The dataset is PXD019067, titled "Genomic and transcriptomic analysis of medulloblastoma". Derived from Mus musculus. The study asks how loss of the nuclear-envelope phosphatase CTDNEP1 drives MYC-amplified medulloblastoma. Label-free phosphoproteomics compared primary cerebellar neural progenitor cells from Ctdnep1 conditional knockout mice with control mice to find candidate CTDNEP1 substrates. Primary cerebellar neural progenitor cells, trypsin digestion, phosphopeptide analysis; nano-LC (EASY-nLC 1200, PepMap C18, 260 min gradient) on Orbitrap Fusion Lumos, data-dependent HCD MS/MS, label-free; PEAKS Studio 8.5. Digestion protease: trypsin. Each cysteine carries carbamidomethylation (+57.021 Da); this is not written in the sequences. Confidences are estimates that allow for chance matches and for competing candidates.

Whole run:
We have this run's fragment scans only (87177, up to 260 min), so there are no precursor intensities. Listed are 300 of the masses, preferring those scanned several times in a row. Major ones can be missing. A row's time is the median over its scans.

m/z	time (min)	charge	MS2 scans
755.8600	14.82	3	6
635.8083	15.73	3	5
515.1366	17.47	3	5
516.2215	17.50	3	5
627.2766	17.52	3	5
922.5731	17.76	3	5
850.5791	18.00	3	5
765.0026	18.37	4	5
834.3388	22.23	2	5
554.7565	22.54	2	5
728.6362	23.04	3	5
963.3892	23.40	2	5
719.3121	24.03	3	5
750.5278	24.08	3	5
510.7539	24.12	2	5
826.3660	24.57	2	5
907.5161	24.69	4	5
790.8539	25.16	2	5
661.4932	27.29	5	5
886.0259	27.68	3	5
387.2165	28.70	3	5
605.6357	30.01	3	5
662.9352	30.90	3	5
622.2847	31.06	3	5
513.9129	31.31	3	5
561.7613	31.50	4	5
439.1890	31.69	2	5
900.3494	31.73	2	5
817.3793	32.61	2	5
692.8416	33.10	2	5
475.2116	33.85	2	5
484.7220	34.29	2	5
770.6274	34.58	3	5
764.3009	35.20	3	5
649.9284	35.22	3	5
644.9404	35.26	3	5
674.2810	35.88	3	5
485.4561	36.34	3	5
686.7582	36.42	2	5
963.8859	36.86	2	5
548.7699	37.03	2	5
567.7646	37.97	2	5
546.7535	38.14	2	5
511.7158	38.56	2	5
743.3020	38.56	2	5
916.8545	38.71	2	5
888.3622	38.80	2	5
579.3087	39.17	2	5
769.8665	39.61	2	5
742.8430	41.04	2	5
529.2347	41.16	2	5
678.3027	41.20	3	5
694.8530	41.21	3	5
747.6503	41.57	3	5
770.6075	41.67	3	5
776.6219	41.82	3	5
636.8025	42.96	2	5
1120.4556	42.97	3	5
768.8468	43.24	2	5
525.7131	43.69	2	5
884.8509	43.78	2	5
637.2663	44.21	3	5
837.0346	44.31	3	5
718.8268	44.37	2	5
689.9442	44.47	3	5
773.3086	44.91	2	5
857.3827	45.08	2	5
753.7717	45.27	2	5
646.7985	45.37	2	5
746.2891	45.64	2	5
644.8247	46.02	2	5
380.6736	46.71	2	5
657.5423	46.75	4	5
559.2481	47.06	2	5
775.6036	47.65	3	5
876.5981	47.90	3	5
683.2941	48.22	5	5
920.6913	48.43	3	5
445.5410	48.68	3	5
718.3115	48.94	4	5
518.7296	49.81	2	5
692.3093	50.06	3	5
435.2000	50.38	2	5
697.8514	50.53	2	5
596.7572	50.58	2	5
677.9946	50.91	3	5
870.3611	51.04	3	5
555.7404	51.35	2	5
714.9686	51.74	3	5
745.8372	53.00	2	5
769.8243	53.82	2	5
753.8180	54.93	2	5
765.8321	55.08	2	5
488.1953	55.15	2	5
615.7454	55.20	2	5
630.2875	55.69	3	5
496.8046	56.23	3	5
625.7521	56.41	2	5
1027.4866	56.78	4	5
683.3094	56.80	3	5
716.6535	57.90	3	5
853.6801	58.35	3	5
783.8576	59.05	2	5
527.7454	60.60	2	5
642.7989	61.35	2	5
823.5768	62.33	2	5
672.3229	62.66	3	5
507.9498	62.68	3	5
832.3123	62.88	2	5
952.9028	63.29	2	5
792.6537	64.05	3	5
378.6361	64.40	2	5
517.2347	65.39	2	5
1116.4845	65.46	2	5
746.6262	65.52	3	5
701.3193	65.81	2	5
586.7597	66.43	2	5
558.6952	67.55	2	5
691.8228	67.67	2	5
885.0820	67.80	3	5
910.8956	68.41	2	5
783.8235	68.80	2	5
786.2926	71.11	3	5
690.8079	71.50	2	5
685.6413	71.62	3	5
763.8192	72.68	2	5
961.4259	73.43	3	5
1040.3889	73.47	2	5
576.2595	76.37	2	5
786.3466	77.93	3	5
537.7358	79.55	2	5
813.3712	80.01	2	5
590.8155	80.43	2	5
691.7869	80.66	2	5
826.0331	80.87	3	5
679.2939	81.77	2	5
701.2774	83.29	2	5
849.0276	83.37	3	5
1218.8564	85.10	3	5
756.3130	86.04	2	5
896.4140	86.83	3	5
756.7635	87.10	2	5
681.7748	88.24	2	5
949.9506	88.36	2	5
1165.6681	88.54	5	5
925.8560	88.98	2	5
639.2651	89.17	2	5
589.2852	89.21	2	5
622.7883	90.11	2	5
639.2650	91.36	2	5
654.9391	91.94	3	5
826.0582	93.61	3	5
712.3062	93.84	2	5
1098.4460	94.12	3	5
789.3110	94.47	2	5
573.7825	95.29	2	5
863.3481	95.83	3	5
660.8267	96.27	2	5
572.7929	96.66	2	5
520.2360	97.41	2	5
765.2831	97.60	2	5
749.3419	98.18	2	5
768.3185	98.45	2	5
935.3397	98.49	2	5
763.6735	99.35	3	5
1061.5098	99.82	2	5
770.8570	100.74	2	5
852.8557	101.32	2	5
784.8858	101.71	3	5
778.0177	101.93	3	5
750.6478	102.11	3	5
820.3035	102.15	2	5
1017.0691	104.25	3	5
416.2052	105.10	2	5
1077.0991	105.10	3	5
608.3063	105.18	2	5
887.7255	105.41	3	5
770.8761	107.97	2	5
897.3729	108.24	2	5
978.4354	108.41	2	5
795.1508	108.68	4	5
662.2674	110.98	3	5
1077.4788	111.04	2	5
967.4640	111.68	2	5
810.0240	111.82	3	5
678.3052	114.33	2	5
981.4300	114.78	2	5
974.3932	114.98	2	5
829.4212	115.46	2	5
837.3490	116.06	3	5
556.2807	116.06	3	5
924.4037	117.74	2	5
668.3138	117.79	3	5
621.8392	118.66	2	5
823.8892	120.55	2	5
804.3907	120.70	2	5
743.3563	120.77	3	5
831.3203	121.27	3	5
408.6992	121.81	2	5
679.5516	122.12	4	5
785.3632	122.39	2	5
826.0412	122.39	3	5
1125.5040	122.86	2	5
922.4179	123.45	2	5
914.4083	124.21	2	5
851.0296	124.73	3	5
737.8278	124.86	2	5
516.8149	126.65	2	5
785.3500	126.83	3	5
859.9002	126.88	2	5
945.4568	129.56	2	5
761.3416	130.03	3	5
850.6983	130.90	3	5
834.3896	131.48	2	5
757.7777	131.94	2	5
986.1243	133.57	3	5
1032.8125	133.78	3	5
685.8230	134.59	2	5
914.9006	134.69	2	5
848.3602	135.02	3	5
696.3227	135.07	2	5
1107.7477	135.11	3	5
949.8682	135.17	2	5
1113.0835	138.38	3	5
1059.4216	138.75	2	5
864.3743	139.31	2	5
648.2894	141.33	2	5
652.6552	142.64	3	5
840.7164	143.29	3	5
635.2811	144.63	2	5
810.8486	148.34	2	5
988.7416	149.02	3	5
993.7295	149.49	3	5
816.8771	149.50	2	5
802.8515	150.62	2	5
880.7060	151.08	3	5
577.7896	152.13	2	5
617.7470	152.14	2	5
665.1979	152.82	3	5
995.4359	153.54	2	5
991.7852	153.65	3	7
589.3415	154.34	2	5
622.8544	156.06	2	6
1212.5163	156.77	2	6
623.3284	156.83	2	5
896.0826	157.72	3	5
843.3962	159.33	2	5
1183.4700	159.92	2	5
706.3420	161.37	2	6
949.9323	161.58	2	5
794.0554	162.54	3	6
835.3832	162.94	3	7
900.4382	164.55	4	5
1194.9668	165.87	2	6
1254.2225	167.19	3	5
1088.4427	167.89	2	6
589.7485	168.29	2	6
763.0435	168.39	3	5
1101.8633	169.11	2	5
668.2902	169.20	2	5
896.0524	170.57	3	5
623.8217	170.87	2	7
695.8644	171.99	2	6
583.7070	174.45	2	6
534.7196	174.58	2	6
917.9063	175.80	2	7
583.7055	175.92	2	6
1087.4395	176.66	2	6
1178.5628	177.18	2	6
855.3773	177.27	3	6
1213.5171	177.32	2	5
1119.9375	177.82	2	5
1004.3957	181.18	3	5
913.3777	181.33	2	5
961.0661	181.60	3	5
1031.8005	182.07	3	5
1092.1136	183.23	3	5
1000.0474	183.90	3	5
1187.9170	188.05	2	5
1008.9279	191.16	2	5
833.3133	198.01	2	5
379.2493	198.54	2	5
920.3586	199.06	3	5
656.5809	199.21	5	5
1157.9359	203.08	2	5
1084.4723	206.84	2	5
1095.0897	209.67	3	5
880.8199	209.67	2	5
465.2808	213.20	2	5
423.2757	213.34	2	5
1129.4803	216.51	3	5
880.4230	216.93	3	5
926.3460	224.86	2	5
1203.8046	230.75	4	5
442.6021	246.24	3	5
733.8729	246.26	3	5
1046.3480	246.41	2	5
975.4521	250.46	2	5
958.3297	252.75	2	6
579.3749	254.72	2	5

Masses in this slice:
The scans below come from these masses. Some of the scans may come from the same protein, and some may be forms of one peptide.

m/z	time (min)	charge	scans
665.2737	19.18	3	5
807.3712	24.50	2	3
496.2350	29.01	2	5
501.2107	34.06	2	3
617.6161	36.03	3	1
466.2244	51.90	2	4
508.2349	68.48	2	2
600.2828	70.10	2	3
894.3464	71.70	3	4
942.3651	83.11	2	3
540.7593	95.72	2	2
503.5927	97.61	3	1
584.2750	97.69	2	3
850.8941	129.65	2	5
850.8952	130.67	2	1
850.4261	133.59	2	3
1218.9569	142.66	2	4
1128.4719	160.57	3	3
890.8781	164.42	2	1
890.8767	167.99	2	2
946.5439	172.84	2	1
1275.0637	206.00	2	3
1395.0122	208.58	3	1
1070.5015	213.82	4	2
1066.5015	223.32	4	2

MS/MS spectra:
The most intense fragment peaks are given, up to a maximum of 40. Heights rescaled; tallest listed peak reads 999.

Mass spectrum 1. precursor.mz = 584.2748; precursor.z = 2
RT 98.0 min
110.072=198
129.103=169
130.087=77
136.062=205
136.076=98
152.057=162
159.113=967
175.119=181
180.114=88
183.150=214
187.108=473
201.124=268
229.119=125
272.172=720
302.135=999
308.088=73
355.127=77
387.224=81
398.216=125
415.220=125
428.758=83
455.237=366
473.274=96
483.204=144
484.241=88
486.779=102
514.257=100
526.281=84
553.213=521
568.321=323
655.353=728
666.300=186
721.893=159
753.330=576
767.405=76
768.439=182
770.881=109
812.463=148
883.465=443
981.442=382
Assigned peaks: b3 at 302.135 | a2 at 159.113 | y7-H3PO4 at 655.353 | y2 at 272.172 | y7 at 753.330 | y5 at 553.213 | b2 at 187.108 | y9-H3PO4 at 883.465 | y9 at 981.442 | y5-H3PO4 at 455.237 | y6-H3PO4 at 568.321 | int IS at 201.124 | y6 at 666.300 | y8-H3PO4 at 768.439 | y1 at 175.119 | int DI at 229.119 | b4 at 415.220 | y4-H3PO4 at 398.216 | b5-H2O at 484.241 | a4 at 387.224
Peptide matches: {"SVDISLGGS[Phospho]PR": "99%"}
Protein: Pleckstrin homology domain-containing family A member 7 (Plekha7, Q3UIL6)

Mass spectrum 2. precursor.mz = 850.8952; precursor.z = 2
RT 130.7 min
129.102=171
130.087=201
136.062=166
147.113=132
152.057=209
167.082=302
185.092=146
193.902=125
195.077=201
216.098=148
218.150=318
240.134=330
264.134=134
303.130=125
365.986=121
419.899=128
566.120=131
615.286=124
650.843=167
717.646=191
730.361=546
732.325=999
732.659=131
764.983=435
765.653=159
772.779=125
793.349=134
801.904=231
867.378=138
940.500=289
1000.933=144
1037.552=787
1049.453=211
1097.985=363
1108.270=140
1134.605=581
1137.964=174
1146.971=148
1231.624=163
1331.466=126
Assigned peaks: y9 at 1037.552 | y10 at 1134.605 | y6 at 730.361 | y8 at 940.500 | parent-H3PO4^2+ at 801.904 | y1-NH3 at 130.087 | y1-H2O at 129.102 | y12-H3PO4^2+ at 650.843 | b2 at 216.098 | y1 at 147.113 | b3 at 303.130
Peptide matches: {"SQSPS[Phospho]PPPLPEDLEK": "98%"}
Protein: Apoptotic chromatin condensation inducer in the nucleus (Acin1, Q9JIX8)

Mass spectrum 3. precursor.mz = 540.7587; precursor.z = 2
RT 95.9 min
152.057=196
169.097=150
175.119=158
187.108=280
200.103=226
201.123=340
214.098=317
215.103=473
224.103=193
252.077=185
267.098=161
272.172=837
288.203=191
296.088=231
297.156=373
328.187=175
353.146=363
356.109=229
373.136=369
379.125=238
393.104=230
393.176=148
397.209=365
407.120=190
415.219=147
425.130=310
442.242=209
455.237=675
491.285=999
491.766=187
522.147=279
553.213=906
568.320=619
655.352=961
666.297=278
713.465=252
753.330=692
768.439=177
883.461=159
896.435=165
Against scan 1, this peptide measures about 87.03 Da lighter. Shared peaks include that scan's y1, y2, y5, y6 and y7. Shifted by that mass: scan 1's b3 to 215.103 (b2 here), b4 to 328.187 (b3 here).
Assigned peaks: y7-H3PO4 at 655.352 | y5 at 553.213 | y2 at 272.172 | y7 at 753.330 | y5-H3PO4 at 455.237 | y6-H3PO4 at 568.320 | b2 at 215.103 | b4-H2O at 397.209 | int IS at 201.123 | a2 at 187.108 | y6 at 666.297 | parent-H3PO4^2+ at 491.766 | y8-H3PO4 at 768.439 | b3 at 328.187 | y9-H3PO4 at 883.461 | y1 at 175.119 | b4 at 415.219
Peptide matches: {"VDISLGGS[Phospho]PR": "99%"}
Protein: Pleckstrin homology domain-containing family A member 7 (Plekha7, Q3UIL6)

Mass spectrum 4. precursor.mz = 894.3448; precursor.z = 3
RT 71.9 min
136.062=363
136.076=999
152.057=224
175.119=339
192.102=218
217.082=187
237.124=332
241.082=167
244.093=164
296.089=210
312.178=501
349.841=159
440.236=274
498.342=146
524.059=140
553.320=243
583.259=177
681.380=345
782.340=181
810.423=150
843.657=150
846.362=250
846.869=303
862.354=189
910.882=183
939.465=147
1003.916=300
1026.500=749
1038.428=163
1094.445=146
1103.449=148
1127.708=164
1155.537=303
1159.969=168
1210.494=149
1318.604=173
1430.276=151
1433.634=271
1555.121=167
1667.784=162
Assigned peaks: imm(Y) at 136.076 | y8 at 1026.500 | y2 at 312.178 | y5 at 681.380 | y1 at 175.119 | a2 at 237.124 | y9 at 1155.537 | y13^2+ 13C at 846.869 | y16^2+ at 1003.916 | y3 at 440.236 | y11 at 1433.634 | y13^2+ at 846.362 | y4 at 553.320 | int TD at 217.082 | y14^2+ at 910.882 | y10 at 1318.604 | y19-H3PO4^2+ at 1159.969 | int DQ at 244.093 | y17-H3PO4^2+ at 1038.428 | y6 at 810.423 | y20-H3PO4^2+ at 1210.494 | y7 at 939.465
Peptide matches: {"YTDQS[Phospho]GEEEEDYESEEQLQHR": "98%"}
Protein: Ubiquinone biosynthesis protein COQ9, mitochondrial (Coq9, Q8K1Z0)

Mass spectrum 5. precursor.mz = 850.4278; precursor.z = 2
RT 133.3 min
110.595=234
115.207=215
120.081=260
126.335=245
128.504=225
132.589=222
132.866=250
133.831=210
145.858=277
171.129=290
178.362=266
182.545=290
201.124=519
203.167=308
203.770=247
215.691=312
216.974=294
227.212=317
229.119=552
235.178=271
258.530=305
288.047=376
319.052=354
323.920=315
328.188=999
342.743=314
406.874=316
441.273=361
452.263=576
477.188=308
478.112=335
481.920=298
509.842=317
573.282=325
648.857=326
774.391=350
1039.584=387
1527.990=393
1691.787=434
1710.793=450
Assigned peaks: b3 at 328.188 | y4 at 452.263 | b2 at 229.119 | a2 at 201.124 | b4 at 441.273
Peptide matches: {"DLVLANLAS[Phospho]PSSPAHK": "60%", "DLVLANLASPSS[Phospho]PAHK": "25%"}
Localization is not certain.
Protein: Telomeric repeat-binding factor 2 (Terf2, O35144)

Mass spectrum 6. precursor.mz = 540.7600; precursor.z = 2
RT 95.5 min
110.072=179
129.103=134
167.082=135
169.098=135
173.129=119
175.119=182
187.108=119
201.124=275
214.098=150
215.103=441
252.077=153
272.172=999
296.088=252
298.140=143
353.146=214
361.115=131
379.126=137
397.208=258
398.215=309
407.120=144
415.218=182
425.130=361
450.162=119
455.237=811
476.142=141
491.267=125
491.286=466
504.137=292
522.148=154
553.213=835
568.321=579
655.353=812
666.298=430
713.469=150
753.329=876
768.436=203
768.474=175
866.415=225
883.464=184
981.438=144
The same precursor as scan 3 and at about the same time. Recurring here: scan 3's b2, b4, y1, y2, y5, y6 and y7.
Assigned peaks: y2 at 272.172 | y7 at 753.329 | y5 at 553.213 | y7-H3PO4 at 655.353 | y5-H3PO4 at 455.237 | y6-H3PO4 at 568.321 | b2 at 215.103 | y6 at 666.298 | y4-H3PO4 at 398.215 | int IS at 201.124 | b4-H2O at 397.208 | y8 at 866.415 | y8-H3PO4 at 768.436 | y9-H3PO4 at 883.464 | y1 at 175.119 | b4 at 415.218 | y9 at 981.438 | a2 at 187.108 | int IS-CO at 173.129
Peptide matches: {"VDISLGGS[Phospho]PR": "99%"}
Protein: Pleckstrin homology domain-containing family A member 7 (Plekha7, Q3UIL6)

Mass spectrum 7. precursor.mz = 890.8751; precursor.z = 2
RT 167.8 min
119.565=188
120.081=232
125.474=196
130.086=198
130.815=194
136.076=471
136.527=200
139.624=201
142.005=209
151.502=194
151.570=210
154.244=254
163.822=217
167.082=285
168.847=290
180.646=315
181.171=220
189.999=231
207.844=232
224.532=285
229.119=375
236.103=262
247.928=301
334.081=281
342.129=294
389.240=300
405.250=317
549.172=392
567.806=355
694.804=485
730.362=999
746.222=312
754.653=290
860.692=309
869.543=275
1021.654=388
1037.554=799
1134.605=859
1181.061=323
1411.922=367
Compared with scan 2, this peptide measures about 79.96 Da heavier. The peaks in common include scan 2's y6, y9 and y10.
Assigned peaks: y6 at 730.362 | y10 at 1134.605 | y9 at 1037.554 | b5-H3PO4 at 549.172 | y10^2+ at 567.806 | int PPPL at 405.250 | y3 at 389.240 | int PED at 342.129 | y1-NH3 at 130.086
Peptide matches: {"S[Phospho]QS[Phospho]PSPPPLPEDLEK": "60%", "S[Phospho]QSPS[Phospho]PPPLPEDLEK": "20%", "SQS[Phospho]PS[Phospho]PPPLPEDLEK": "5%"}
Localization is not certain.
Protein: Apoptotic chromatin condensation inducer in the nucleus (Acin1, Q9JIX8)

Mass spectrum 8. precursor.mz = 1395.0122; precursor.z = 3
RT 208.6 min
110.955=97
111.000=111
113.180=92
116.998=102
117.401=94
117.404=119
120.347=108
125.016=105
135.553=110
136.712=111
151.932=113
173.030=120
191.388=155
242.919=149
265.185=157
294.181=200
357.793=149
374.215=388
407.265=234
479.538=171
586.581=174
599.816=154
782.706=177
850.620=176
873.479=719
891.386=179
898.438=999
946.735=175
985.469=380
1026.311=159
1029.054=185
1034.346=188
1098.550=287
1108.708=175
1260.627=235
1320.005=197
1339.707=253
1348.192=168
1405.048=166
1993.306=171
Assigned peaks: y9 at 898.438 | y17^2+ at 873.479 | y4 at 374.215 | y10 at 985.469 | y11 at 1098.550 | y13 at 1339.707 | int PPVL at 407.265 | int PPV at 294.181
Peptide matches: {"EASS[Phospho]PPTHIQLQEEMEPVEGPAPPVLIQLSPPNTDAGAR": "45%", "EAS[Phospho]SPPTHIQLQEEMEPVEGPAPPVLIQLSPPNTDAGAR": "10%"}
Localization is not certain.
Protein: Apoptotic chromatin condensation inducer in the nucleus (Acin1, Q9JIX8), if the peptide is right

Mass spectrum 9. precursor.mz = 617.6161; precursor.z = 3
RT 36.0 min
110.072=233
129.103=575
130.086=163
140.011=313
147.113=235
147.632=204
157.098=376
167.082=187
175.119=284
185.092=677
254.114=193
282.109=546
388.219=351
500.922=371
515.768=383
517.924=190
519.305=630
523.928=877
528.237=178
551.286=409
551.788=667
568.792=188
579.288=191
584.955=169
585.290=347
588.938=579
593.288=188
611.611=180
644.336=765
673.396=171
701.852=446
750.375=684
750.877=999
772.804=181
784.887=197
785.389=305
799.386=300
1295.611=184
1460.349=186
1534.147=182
Assigned peaks: y15^2+ 13C at 750.877 | y13^2+ at 644.336 | y15^2+ at 750.375 | b2 at 185.092 | y1-H2O at 129.103 | y14^2+ at 701.852 | y11^2+ at 551.286 | y10^2+ at 515.768 | a2 at 157.098 | y4 at 388.219 | parent-H3PO4^3+ 13C at 585.290 | y16-H3PO4^2+ 13C at 785.389 | y1 at 147.113 | y16-H3PO4^2+ at 784.887 | b3-H3PO4 at 254.114 | b2-H2O at 167.082 | parent-H2O^3+ at 611.611 | parent-H3PO4^3+ at 584.955 | y1-NH3 at 130.086
Peptide matches: {"SPS[Phospho]PDSVASRPQSSPGSK": "85%"}
Protein: Apoptotic chromatin condensation inducer in the nucleus (Acin1, Q9JIX8)

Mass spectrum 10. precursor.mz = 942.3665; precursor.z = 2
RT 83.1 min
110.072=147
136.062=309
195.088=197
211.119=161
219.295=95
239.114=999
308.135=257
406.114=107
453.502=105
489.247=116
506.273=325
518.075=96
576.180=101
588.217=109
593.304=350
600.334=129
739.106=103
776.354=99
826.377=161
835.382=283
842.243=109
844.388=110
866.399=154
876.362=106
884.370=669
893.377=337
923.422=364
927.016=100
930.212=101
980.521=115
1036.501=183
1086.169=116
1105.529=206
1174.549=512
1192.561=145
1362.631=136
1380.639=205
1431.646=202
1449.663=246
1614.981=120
Assigned peaks: b2 at 239.114 | y9 at 923.422 | y5 at 593.304 | parent-H3PO4^2+ at 893.377 | y4 at 506.273 | b3-H3PO4 at 308.135 | y11-H3PO4 at 1105.529 | y14-H3PO4 at 1380.639 | y10 at 1036.501 | a2 at 211.119 | y8 at 866.399 | imm(H) at 110.072 | y12-H3PO4 at 1192.561 | y4-NH3 at 489.247 | b3 at 406.114 | b5-H2O at 576.180
Peptide matches: {"THS[Phospho]TSSS[Phospho]IGSGESPFSR": "85%", "THS[Phospho]TSS[Phospho]SIGSGESPFSR": "5%"}
Localization is not certain.
Protein: Protein NDRG3 (Ndrg3, Q9QYF9)

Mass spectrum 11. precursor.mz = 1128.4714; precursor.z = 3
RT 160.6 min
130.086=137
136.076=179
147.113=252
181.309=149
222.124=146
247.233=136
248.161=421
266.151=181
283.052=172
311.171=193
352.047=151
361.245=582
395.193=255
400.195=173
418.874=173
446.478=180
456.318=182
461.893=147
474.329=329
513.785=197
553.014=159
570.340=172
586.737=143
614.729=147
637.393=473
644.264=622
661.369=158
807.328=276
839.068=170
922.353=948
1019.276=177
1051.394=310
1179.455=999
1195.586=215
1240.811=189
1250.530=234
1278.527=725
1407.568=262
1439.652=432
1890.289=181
Assigned peaks: b9 at 1179.455 | b7 at 922.353 | b10 at 1278.527 | b5 at 644.264 | y3 at 361.245 | y5 at 637.393 | y12 at 1439.652 | y2 at 248.161 | y4 at 474.329 | b8 at 1051.394 | b6 at 807.328 | b11 at 1407.568 | y1 at 147.113 | a10 at 1250.530 | y10 at 1195.586 | y4-H2O at 456.318 | imm(Y) at 136.076 | b3 at 400.195 | y1-NH3 at 130.086
Peptide matches: {"RQDEDYDEQVEES[Phospho]LQDEDDNDVYILTK": "99%"}
Protein: Importin-5 (Ipo5, Q8BKC5)

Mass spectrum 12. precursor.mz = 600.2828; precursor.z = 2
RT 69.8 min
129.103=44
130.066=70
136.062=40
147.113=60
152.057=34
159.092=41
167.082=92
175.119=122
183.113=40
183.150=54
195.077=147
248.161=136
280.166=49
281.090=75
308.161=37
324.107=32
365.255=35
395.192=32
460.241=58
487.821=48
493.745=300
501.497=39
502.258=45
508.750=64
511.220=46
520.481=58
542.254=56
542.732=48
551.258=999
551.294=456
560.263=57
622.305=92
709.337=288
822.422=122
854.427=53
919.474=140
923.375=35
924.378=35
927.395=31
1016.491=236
Assigned peaks: parent-H3PO4^2+ at 551.294 | y7 at 709.337 | y9 at 919.474 | y2 at 248.161 | y8 at 822.422 | y6 at 622.305 | b2 at 281.090 | y1 at 147.113 | y9^2+ at 460.241 | b9-H3PO4 at 854.427 | b3-H3PO4 at 280.166 | y1-H2O at 129.103 | b2-H3PO4 at 183.113
Peptide matches: {"LS[Phospho]PLSGTTDTK": "99%"}
Protein: Apoptotic chromatin condensation inducer in the nucleus (Acin1, Q9JIX8)

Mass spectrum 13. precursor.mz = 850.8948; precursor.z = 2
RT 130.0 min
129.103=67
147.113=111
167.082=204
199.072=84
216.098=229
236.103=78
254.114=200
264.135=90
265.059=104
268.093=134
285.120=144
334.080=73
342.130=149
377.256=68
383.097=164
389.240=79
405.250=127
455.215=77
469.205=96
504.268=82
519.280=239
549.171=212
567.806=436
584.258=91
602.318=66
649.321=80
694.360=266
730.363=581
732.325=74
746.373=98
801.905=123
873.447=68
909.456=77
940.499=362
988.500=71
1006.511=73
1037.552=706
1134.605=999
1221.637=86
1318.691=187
The same precursor as scan 2. A modification may sit on another residue here, which would move the fragments between the two sites. Recurring here: that scan's b2, y1, y6, y8, y9 and y10.
Assigned peaks: y10 at 1134.605 | y9 at 1037.552 | y6 at 730.363 | y10^2+ at 567.806 | y8 at 940.499 | y13-H3PO4^2+ at 694.360 | y9^2+ at 519.280 | b2 at 216.098 | b5-H2O at 549.171 | y12 at 1318.691 | b3 at 383.097 | int PED at 342.130 | b3-H3PO4 at 285.120 | int PPPL at 405.250 | parent-H3PO4^2+ at 801.905 | y1 at 147.113 | int S[Phospho]P at 265.059 | b5-H3PO4 at 469.205 | int PEDLE at 584.258 | y11 at 1221.637 | b2-NH3 at 199.072 | y4 at 504.268 | int PPLPED at 649.321 | y3 at 389.240 | int LPED at 455.215 | b9-H3PO4 at 873.447 | y1-H2O at 129.103 | y11-H2O^2+ at 602.318
Peptide matches: {"SQS[Phospho]PSPPPLPEDLEK": "99%"}
Protein: Apoptotic chromatin condensation inducer in the nucleus (Acin1, Q9JIX8)

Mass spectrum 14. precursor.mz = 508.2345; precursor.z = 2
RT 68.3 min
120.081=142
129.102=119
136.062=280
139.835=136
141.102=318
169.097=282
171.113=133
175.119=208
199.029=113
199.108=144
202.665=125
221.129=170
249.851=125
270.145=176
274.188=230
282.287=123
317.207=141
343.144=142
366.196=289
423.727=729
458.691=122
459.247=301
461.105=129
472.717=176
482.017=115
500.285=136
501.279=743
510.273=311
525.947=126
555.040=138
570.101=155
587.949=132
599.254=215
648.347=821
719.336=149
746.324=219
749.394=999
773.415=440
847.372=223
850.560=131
Assigned peaks: y7-H3PO4 at 749.394 | y6-H3PO4 at 648.347 | y5-H3PO4 at 501.279 | y8-H3PO4^2+ at 423.727 | a2 at 141.102 | parent-H3PO4^2+ at 459.247 | b2 at 169.097 | y2 at 274.188 | y7 at 847.372 | y6 at 746.324 | y5 at 599.254 | y1 at 175.119 | y8^2+ at 472.717 | b3 at 270.145 | int PT at 199.108 | imm(F) at 120.081 | int PT-CO at 171.113
Peptide matches: {"APTFSAS[Phospho]VR": "55%", "APTFS[Phospho]ASVR": "40%"}
Localization is not certain.
Protein: Apoptotic chromatin condensation inducer in the nucleus (Acin1, Q9JIX8)

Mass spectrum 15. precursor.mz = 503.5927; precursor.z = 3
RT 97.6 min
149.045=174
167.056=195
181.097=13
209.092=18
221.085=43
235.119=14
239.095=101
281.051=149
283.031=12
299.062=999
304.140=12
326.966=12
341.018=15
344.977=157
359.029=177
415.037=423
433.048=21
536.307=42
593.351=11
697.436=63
Assigned peaks: y6 at 697.436 | y10-H3PO4^2+ at 536.307 | b2-H2O at 209.092
Peptide matches: {"EPLAS[Phospho]PHPAQLLR": "60%"}
Protein: Apoptotic chromatin condensation inducer in the nucleus (Acin1, Q9JIX8), if the peptide is right

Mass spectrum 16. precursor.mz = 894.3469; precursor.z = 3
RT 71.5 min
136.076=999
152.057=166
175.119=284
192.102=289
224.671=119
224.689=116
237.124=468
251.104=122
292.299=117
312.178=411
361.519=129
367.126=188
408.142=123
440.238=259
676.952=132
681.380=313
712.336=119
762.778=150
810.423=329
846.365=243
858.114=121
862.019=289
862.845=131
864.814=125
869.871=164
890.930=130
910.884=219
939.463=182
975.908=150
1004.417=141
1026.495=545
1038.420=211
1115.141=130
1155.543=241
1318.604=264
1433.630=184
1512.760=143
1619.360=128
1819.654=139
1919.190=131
Same precursor as scan 4 and at about the same time. Shared peaks include scan 4's y6, y7, y8, y9, y10, y11, y13^2+ and y14^2+.
Assigned peaks: imm(Y) at 136.076 | y8 at 1026.495 | a2 at 237.124 | y2 at 312.178 | y6 at 810.423 | y5 at 681.380 | y1 at 175.119 | y10 at 1318.604 | y3 at 440.238 | y13^2+ at 846.365 | y9 at 1155.543 | y14^2+ at 910.884 | y17-H3PO4^2+ at 1038.420 | y11 at 1433.630 | y7 at 939.463 | int EDY at 408.142
Peptide matches: {"YTDQS[Phospho]GEEEEDYESEEQLQHR": "90%", "YT[Phospho]DQSGEEEEDYESEEQLQHR": "10%"}
Localization is not certain.
Protein: Ubiquinone biosynthesis protein COQ9, mitochondrial (Coq9, Q8K1Z0)

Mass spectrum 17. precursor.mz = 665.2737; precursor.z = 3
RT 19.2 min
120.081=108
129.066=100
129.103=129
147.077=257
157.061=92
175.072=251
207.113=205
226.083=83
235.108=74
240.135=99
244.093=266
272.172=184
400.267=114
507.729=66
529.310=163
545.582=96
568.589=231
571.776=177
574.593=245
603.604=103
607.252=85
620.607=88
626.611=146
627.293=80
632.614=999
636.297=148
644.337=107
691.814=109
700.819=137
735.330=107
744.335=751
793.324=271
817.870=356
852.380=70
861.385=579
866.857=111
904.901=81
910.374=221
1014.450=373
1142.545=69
Assigned peaks: parent-H3PO4^3+ at 632.614 | y13-H3PO4^2+ at 744.335 | y15-H3PO4^2+ at 861.385 | y9-H3PO4 at 1014.450 | y14-H3PO4^2+ at 817.870 | y13^2+ at 793.324 | b3-H2O at 244.093 | a2 at 147.077 | b2 at 175.072 | y15^2+ at 910.374 | int SF-CO at 207.113 | y2 at 272.172 | y10-H3PO4^2+ at 571.776 | y4 at 529.310 | y11-H3PO4^2+ at 636.297 | y12-H3PO4^2+ at 700.819 | y3 at 400.267 | y14^2+ at 866.857 | imm(F) at 120.081 | y5 at 644.337 | b2-H2O at 157.061 | y15^3+ at 607.252 | y16-H3PO4^2+ at 904.901 | int SF at 235.108 | y10-H3PO4 at 1142.545 | y9-H3PO4^2+ at 507.729
Peptide matches: {"SSSFSEEKGES[Phospho]DDEKPR": "99%"}
Protein: Apoptotic chromatin condensation inducer in the nucleus (Acin1, Q9JIX8)

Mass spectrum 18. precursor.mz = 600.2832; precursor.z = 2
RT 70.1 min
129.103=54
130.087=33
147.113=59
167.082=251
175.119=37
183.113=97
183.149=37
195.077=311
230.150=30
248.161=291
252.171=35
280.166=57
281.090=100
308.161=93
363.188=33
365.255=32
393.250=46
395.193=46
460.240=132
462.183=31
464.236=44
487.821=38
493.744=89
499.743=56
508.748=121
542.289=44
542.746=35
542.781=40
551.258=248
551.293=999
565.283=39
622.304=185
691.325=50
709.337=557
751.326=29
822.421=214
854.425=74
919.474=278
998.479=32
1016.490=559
The same precursor as scan 12 and at about the same time. The peaks in common include scan 12's b2, y1, y2, y6, y7, y8, y9 and y9^2+.
Assigned peaks: parent-H3PO4^2+ at 551.293 | y7 at 709.337 | y2 at 248.161 | y9 at 919.474 | y8 at 822.421 | y6 at 622.304 | y9^2+ at 460.240 | b2 at 281.090 | b2-H3PO4 at 183.113 | b9-H3PO4 at 854.425 | y1 at 147.113 | b3-H3PO4 at 280.166 | y1-H2O at 129.103 | y7-H2O at 691.325 | b4-H3PO4 at 393.250 | y4 at 464.236 | y5 at 565.283 | y1-NH3 at 130.087 | y3 at 363.188 | y2-H2O at 230.150
Peptide matches: {"LS[Phospho]PLSGTTDTK": "99%"}
Protein: Apoptotic chromatin condensation inducer in the nucleus (Acin1, Q9JIX8)

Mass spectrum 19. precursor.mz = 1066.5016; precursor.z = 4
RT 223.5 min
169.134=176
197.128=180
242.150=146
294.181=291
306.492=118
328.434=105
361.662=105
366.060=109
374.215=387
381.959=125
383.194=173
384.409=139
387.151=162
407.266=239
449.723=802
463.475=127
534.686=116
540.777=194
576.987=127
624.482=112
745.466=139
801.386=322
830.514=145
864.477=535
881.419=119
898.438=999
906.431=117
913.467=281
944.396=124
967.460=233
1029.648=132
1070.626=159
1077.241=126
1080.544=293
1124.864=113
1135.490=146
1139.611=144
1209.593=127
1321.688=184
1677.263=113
Assigned peaks: y9 at 898.438 | y9^2+ at 449.723 | y17-H3PO4^2+ at 864.477 | y4 at 374.215 | y8 at 801.386 | y11-H3PO4 at 1080.544 | int PPV at 294.181 | y17^2+ at 913.467 | int PPVL at 407.266 | y10-H3PO4 at 967.460 | y11-H3PO4^2+ at 540.777 | y13-H3PO4 at 1321.688 | int PV at 197.128 | int PV-CO at 169.134 | int PVEG at 383.194 | int QEE at 387.151 | b20^2+ at 1135.490 | int IQ at 242.150 | y23-H3PO4^2+ at 1139.611 | b16^2+ at 944.396 | y9-NH3 at 881.419
Peptide matches: {"EASS[Phospho]PPTHIQLQEEMEPVEGPAPPVLIQLS[Phospho]PPNTDAGAR": "45%", "EAS[Phospho]SPPTHIQLQEEMEPVEGPAPPVLIQLS[Phospho]PPNTDAGAR": "10%"}
Localization is not certain.
Protein: Apoptotic chromatin condensation inducer in the nucleus (Acin1, Q9JIX8), if the peptide is right

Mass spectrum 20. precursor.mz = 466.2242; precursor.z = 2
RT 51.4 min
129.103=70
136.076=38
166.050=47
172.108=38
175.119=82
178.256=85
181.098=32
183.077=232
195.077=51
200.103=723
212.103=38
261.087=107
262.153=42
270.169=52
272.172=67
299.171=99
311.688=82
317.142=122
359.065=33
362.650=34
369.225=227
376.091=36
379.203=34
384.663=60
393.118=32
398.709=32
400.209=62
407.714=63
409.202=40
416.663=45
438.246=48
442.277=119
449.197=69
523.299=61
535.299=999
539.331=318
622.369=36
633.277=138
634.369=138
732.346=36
Assigned peaks: y5-H3PO4 at 535.299 | b2 at 200.103 | b2-NH3 at 183.077 | y3 at 369.225 | y5 at 633.277 | y6-H3PO4 at 634.369 | y5^2+ at 317.142 | b3 at 299.171 | y1 at 175.119 | y2 at 272.172 | y4-H3PO4 at 438.246 | a2 at 172.108 | y6 at 732.346
Peptide matches: {"AQVPS[Phospho]PPR": "99%"}
Protein: Apoptotic chromatin condensation inducer in the nucleus (Acin1, Q9JIX8)

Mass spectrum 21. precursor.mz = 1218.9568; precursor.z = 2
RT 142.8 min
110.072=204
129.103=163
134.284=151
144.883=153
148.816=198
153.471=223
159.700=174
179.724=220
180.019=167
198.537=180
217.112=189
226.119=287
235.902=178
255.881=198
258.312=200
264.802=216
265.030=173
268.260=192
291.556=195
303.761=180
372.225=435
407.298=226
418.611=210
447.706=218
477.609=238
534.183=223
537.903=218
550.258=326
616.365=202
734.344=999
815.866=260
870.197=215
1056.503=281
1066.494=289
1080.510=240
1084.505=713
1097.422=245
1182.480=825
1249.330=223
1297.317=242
Assigned peaks: y7 at 734.344 | y11 at 1182.480 | y11-H3PO4 at 1084.505 | y5 at 550.258
Peptide matches: {"GSDYS[Phospho]WSYQTPPSS[Phospho]PSSSNSR": "20%", "GSDYSWS[Phospho]YQTPPSS[Phospho]PSSSNSR": "10%", "GS[Phospho]DYSWSYQTPPSS[Phospho]PSSSNSR": "10%", "GSDYSWSYQT[Phospho]PPSS[Phospho]PSSSNSR": "5%"}
Localization is not certain.
Protein: Protein MTSS 2 (Mtss2, Q6P9S0), if the peptide is right

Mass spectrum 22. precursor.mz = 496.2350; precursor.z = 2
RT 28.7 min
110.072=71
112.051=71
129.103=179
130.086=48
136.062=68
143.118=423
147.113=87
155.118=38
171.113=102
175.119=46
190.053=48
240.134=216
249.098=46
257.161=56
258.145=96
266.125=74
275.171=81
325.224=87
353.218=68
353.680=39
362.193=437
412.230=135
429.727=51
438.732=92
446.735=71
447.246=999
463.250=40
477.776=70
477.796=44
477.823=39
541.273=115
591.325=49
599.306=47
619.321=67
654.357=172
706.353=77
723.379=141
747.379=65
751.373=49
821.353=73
Assigned peaks: parent-H3PO4^2+ at 447.246 | y6-H3PO4^2+ at 362.193 | a2 at 143.118 | b3-H3PO4 at 240.134 | y1-H2O at 129.103 | y5 at 654.357 | y6-H3PO4 at 723.379 | y3 at 412.230 | y4 at 541.273 | b2 at 171.113 | y2-NH3 at 258.145 | y1 at 147.113 | y2 at 275.171 | int HQ at 266.125 | y6 at 821.353 | imm(H) at 110.072 | b4-H3PO4 at 353.218 | b6-H3PO4 at 619.321 | b7-H3PO4 at 747.379 | y2-H2O at 257.161 | y1-NH3 at 130.086
Peptide matches: {"GLS[Phospho]LEHQK": "99%"}
Protein: Protein MTSS 2 (Mtss2, Q6P9S0)

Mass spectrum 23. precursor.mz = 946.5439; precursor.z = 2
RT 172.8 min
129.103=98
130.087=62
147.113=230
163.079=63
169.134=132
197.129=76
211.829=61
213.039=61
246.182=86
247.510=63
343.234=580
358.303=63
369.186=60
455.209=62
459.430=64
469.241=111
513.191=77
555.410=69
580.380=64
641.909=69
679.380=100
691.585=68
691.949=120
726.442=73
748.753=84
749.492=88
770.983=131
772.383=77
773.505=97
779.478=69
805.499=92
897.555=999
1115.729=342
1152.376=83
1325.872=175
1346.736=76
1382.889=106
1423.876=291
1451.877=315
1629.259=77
Assigned peaks: parent-H3PO4^2+ at 897.555 | y3 at 343.234 | y10 at 1115.729 | b15-H3PO4 at 1451.877 | y1 at 147.113 | y12 at 1325.872 | int VP-CO at 169.134 | y15^2+ at 770.983 | y13^2+ at 691.949 | b6-H3PO4 at 469.241 | y13 at 1382.889 | b8-H3PO4 at 679.380 | y1-H2O at 129.103 | y16-H3PO4^2+ at 805.499 | y7 at 749.492 | y2 at 246.182 | int VP at 197.129 | b15-H3PO4^2+ at 726.442 | y1-NH3 at 130.087
Peptide matches: {"ALS[Phospho]SAGPIPIRPPIVPVK": "95%"}
Protein: Protein MTSS 2 (Mtss2, Q6P9S0)

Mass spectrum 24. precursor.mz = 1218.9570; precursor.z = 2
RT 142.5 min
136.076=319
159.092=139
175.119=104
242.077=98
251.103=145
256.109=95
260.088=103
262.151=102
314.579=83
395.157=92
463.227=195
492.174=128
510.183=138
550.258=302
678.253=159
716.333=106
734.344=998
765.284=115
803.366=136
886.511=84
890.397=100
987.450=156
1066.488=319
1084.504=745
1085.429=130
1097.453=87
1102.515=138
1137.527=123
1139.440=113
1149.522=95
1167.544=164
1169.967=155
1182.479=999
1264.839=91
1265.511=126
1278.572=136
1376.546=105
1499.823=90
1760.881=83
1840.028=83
Assigned peaks: y11 at 1182.479 | y7 at 734.344 | y11-H3PO4 at 1084.504 | imm(Y) at 136.076 | y5 at 550.258 | y4 at 463.227 | b6-H2O at 678.253 | y10-H3PO4 at 987.450 | parent-H3PO4^2+ at 1169.967 | int YS at 251.103 | imm(W) at 159.092 | b5 at 510.183 | y8-H3PO4 at 803.366 | y10 at 1085.429 | b5-H2O at 492.174 | y12-H3PO4 at 1265.511 | b7-H2O at 765.284 | y7-H2O at 716.333 | y1 at 175.119 | b3 at 260.088 | y2 at 262.151 | y9-H3PO4 at 890.397 | b3-H2O at 242.077
Peptide matches: {"GSDYSWSYQT[Phospho]PPSS[Phospho]PSSSNSR": "70%", "GSDYSWS[Phospho]YQTPPSS[Phospho]PSSSNSR": "15%", "GSDYSWSY[Phospho]QTPPSS[Phospho]PSSSNSR": "10%"}
Localization is not certain.
Protein: Protein MTSS 2 (Mtss2, Q6P9S0)

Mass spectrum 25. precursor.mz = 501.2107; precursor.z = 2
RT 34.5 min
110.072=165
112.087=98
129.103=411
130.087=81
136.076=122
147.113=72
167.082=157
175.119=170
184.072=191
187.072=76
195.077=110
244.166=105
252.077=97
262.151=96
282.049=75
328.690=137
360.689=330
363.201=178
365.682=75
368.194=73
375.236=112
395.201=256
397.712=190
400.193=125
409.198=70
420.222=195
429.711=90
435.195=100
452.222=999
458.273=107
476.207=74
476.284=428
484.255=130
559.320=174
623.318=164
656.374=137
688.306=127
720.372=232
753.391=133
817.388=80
Assigned peaks: parent-H3PO4^2+ at 452.222 | y4 at 476.284 | y6^2+ at 360.689 | y7-H3PO4^2+ at 395.201 | y6 at 720.372 | b2-H3PO4 at 184.072 | y5-CH4SO at 559.320 | y1 at 175.119 | y5 at 623.318 | y6-CH4SO^2+ at 328.690 | y6-CH4SO at 656.374 | y3 at 375.236 | y4-H2O at 458.273 | imm(R-NH3) at 112.087 | y2 at 262.151 | b2 at 282.049
Peptide matches: {"NS[Phospho]PM[Oxidation]TISR": "99%"}
Protein: Telomeric repeat-binding factor 2 (Terf2, O35144)

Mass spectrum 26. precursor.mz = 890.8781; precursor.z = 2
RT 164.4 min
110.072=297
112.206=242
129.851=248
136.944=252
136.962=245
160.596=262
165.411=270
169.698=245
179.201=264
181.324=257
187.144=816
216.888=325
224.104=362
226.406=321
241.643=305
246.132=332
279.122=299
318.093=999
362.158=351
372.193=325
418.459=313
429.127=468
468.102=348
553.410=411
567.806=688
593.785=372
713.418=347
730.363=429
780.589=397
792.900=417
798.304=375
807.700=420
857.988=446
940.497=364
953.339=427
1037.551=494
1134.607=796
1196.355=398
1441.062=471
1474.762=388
Relative to scan 2, this peptide measures about 79.97 Da heavier. Shared peaks include scan 2's y6, y8, y9 and y10.
Assigned peaks: y10 at 1134.607 | y10^2+ at 567.806 | y9 at 1037.551 | y6 at 730.363 | y8 at 940.497
Peptide matches: {"S[Phospho]QS[Phospho]PSPPPLPEDLEK": "60%", "S[Phospho]QSPS[Phospho]PPPLPEDLEK": "25%"}
Localization is not certain.
Protein: Apoptotic chromatin condensation inducer in the nucleus (Acin1, Q9JIX8)

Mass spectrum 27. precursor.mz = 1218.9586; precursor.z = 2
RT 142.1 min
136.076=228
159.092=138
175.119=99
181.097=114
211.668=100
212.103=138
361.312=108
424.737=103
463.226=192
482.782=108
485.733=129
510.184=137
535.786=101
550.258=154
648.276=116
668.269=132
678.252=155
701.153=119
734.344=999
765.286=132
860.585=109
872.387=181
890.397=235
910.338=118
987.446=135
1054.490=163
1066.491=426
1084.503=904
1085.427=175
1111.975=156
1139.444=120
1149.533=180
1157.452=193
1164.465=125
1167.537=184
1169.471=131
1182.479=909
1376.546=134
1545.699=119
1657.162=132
Assigned peaks: y7 at 734.344 | y11 at 1182.479 | y11-H3PO4 at 1084.503 | y9-H3PO4 at 890.397 | imm(Y) at 136.076 | b10-H3PO4 at 1157.452 | y4 at 463.226 | y10 at 1085.427 | b6-H2O at 678.252 | y5 at 550.258 | imm(W) at 159.092 | b5 at 510.184 | y10-H3PO4 at 987.446 | b7-H3PO4 at 765.286 | y11-H2O at 1164.465 | y1 at 175.119
Peptide matches: {"GSDYSWS[Phospho]YQTPPSS[Phospho]PSSSNSR": "55%", "GSDYSWSYQT[Phospho]PPSS[Phospho]PSSSNSR": "15%", "GSDYS[Phospho]WSYQTPPSS[Phospho]PSSSNSR": "5%", "GSDYSWS[Phospho]YQTPPS[Phospho]SPSSSNSR": "5%"}
Localization is not certain.
Protein: Protein MTSS 2 (Mtss2, Q6P9S0), if the peptide is right

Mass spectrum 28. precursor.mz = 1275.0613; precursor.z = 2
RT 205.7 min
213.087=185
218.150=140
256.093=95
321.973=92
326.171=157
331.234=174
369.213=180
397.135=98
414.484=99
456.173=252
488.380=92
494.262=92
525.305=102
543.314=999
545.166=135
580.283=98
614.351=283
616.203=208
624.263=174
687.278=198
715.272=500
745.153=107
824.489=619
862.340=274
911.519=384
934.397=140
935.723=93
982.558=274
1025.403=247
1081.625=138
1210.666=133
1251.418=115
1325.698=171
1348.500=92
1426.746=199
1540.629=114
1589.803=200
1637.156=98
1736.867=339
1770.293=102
Assigned peaks: y5 at 543.314 | y8 at 824.489 | b7-H3PO4 at 715.272 | y9 at 911.519 | y16 at 1736.867 | y6 at 614.351 | b8-H3PO4 at 862.340 | y10 at 982.558 | b5-H3PO4 at 456.173 | b9-H3PO4 at 1025.403 | b6-H3PO4 at 616.203 | y15 at 1589.803 | y14 at 1426.746 | int PD at 213.087 | int ASPL at 369.213 | y3 at 331.234 | y13 at 1325.698 | int PDL at 326.171 | y2 at 218.150 | y11 at 1081.625 | y12 at 1210.666 | b14-H3PO4 at 1540.629 | y5-H2O at 525.305 | int PLAPD at 494.262
Peptide matches: {"AGS[Phospho]EECVFYTDEVASPLAPDLAK": "99%"}
Protein: Protein MTSS 2 (Mtss2, Q6P9S0)

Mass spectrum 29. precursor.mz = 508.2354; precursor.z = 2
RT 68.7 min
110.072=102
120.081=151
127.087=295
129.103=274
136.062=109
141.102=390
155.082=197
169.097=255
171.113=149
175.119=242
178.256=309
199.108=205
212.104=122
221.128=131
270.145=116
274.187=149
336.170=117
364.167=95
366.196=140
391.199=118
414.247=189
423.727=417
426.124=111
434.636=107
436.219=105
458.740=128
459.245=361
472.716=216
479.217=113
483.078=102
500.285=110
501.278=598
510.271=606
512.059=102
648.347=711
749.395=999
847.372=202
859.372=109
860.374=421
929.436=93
Assigned peaks: y7-H3PO4 at 749.395 | y6-H3PO4 at 648.347 | y5-H3PO4 at 501.278 | y8-H3PO4^2+ at 423.727 | a2 at 141.102 | parent-H3PO4^2+ at 459.245 | b2 at 169.097 | y1 at 175.119 | y8^2+ at 472.716 | int PT at 199.108 | y7 at 847.372 | y4-H3PO4 at 414.247 | imm(F) at 120.081 | int PT-CO at 171.113 | y2 at 274.187 | b3 at 270.145
Peptide matches: {"APTFSAS[Phospho]VR": "70%", "APTFS[Phospho]ASVR": "25%"}
Localization is not certain.
Protein: Apoptotic chromatin condensation inducer in the nucleus (Acin1, Q9JIX8)

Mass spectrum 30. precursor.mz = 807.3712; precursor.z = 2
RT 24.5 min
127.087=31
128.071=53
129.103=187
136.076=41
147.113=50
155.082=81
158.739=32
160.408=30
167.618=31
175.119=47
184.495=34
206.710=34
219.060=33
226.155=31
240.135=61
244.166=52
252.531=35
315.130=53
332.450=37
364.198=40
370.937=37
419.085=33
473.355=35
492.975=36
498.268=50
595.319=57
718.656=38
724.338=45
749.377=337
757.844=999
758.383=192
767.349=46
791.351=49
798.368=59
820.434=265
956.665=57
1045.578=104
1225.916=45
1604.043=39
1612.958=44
Assigned peaks: y8 at 820.434 | parent-H3PO4^2+ at 758.383 | y10 at 1045.578 | parent-H2O^2+ at 798.368 | y5 at 595.319 | b3 at 315.130 | y4 at 498.268 | y1 at 175.119
Peptide matches: {"ANESS[Phospho]PKPAGPPPER": "60%", "ANES[Phospho]SPKPAGPPPER": "25%"}
Localization is not certain.
Protein: Allograft inflammatory factor 1-like (Aif1l, Q9EQX4)

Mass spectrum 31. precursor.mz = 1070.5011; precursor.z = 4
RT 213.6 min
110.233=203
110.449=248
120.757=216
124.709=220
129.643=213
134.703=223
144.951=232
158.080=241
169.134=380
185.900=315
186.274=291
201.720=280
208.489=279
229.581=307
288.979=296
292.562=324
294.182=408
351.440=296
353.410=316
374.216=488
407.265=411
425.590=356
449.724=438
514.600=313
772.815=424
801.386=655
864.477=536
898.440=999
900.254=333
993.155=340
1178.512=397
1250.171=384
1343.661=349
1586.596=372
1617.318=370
Assigned peaks: y9 at 898.440 | y8 at 801.386 | y17-H3PO4^2+ at 864.477 | y4 at 374.216 | y9^2+ at 449.724 | int PPVL at 407.265 | int PPV at 294.182 | y11 at 1178.512
Peptide matches: {"EASS[Phospho]PPTHIQLQEEM[Oxidation]EPVEGPAPPVLIQLS[Phospho]PPNTDAGAR": "45%", "EAS[Phospho]SPPTHIQLQEEM[Oxidation]EPVEGPAPPVLIQLS[Phospho]PPNTDAGAR": "10%", "EASSPPT[Phospho]HIQLQEEM[Oxidation]EPVEGPAPPVLIQLS[Phospho]PPNTDAGAR": "5%"}
Localization is not certain.
Protein: Apoptotic chromatin condensation inducer in the nucleus (Acin1, Q9JIX8), if the peptide is right

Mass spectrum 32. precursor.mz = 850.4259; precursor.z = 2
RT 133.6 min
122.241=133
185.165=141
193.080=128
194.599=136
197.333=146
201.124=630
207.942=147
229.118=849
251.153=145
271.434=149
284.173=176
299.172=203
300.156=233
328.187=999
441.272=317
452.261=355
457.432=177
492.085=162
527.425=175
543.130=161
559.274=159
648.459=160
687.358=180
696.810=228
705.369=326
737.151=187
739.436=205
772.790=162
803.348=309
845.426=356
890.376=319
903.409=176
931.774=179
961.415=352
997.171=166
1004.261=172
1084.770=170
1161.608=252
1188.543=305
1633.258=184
Assigned peaks: b3 at 328.187 | b2 at 229.118 | a2 at 201.124 | y4 at 452.261 | y9 at 961.415 | y7-H3PO4 at 705.369 | y8 at 890.376 | b4 at 441.272 | y7 at 803.348 | y11 at 1188.543 | y12-H3PO4 at 1161.608 | b7 at 739.436 | int LAN at 299.172 | y2 at 284.173
Peptide matches: {"DLVLANLASPSS[Phospho]PAHK": "90%", "DLVLANLASPS[Phospho]SPAHK": "5%"}
Localization is not certain.
Protein: Telomeric repeat-binding factor 2 (Terf2, O35144)

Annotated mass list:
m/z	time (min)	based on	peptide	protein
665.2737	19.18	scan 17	SSSFSEEKGES[Phospho]DDEKPR	Acin1
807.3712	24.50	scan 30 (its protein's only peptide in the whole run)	ANESS[Phospho]PKPAGPPPER (site uncertain)	Aif1l (rests on one peptide)
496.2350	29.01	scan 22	GLS[Phospho]LEHQK	Mtss2
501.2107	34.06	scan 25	NS[Phospho]PM[Oxidation]TISR	Terf2
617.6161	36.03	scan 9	SPS[Phospho]PDSVASRPQSSPGSK	Acin1
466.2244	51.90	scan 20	AQVPS[Phospho]PPR	Acin1
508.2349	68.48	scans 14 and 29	APTFSAS[Phospho]VR (site uncertain)	Acin1
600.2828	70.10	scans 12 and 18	LS[Phospho]PLSGTTDTK	Acin1
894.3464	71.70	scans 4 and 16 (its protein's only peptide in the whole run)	YTDQS[Phospho]GEEEEDYESEEQLQHR	Coq9 (rests on one peptide)
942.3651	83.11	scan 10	THS[Phospho]TSSS[Phospho]IGSGESPFSR (site uncertain)	Ndrg3
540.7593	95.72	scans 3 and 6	VDISLGGS[Phospho]PR	Plekha7
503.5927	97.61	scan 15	EPLAS[Phospho]PHPAQLLR (uncertain)	Acin1, if the peptide is right
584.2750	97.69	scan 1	SVDISLGGS[Phospho]PR	Plekha7
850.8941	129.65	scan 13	SQS[Phospho]PSPPPLPEDLEK	Acin1
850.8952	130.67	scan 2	SQSPS[Phospho]PPPLPEDLEK	Acin1
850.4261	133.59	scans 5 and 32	DLVLANLASPSS[Phospho]PAHK (site uncertain)	Terf2
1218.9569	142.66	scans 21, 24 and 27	GSDYSWSYQT[Phospho]PPSS[Phospho]PSSSNSR (site uncertain)	Mtss2
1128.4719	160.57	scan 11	RQDEDYDEQVEES[Phospho]LQDEDDNDVYILTK	Ipo5
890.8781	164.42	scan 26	S[Phospho]QS[Phospho]PSPPPLPEDLEK (site uncertain)	Acin1
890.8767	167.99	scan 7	S[Phospho]QS[Phospho]PSPPPLPEDLEK (site uncertain)	Acin1
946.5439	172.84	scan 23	ALS[Phospho]SAGPIPIRPPIVPVK	Mtss2
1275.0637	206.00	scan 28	AGS[Phospho]EECVFYTDEVASPLAPDLAK	Mtss2
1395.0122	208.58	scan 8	EASS[Phospho]PPTHIQLQEEMEPVEGPAPPVLIQLSPPNTDAGAR (only a guess)	Acin1, if the peptide is right
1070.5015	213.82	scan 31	EASS[Phospho]PPTHIQLQEEM[Oxidation]EPVEGPAPPVLIQLS[Phospho]PPNTDAGAR (only a guess)	Acin1, if the peptide is right
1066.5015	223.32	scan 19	EASS[Phospho]PPTHIQLQEEMEPVEGPAPPVLIQLS[Phospho]PPNTDAGAR (only a guess)	Acin1, if the peptide is right

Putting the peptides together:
- Scans 1, 3 and 6: 2 peptides of Pleckstrin homology domain-containing family A member 7 (Plekha7, Q3UIL6). These scans cover residues 601-611 of its 1118 residues.
- Scans 2, 7, 9, 12, 13, 14, 17, 18, 20, 26 and 29: 6 peptides of Apoptotic chromatin condensation inducer in the nucleus (Acin1, Q9JIX8). These scans cover residues 206-222, 387-401, 478-488, 593-610, 697-705 and 999-1006 of its 1338 residues. Scans 8, 15, 19 and 31 may belong here too.
- Scans 5, 25 and 32: 2 peptides of Telomeric repeat-binding factor 2 (Terf2, O35144). These scans cover residues 356-371 and 398-405 of its 541 residues.
- Scans 22, 23, 24 and 28: 4 peptides of Protein MTSS 2 (Mtss2, Q6P9S0). These scans cover residues 248-268, 417-424, 540-557 and 573-595 of its 715 residues. Scans 21 and 27 may belong here too.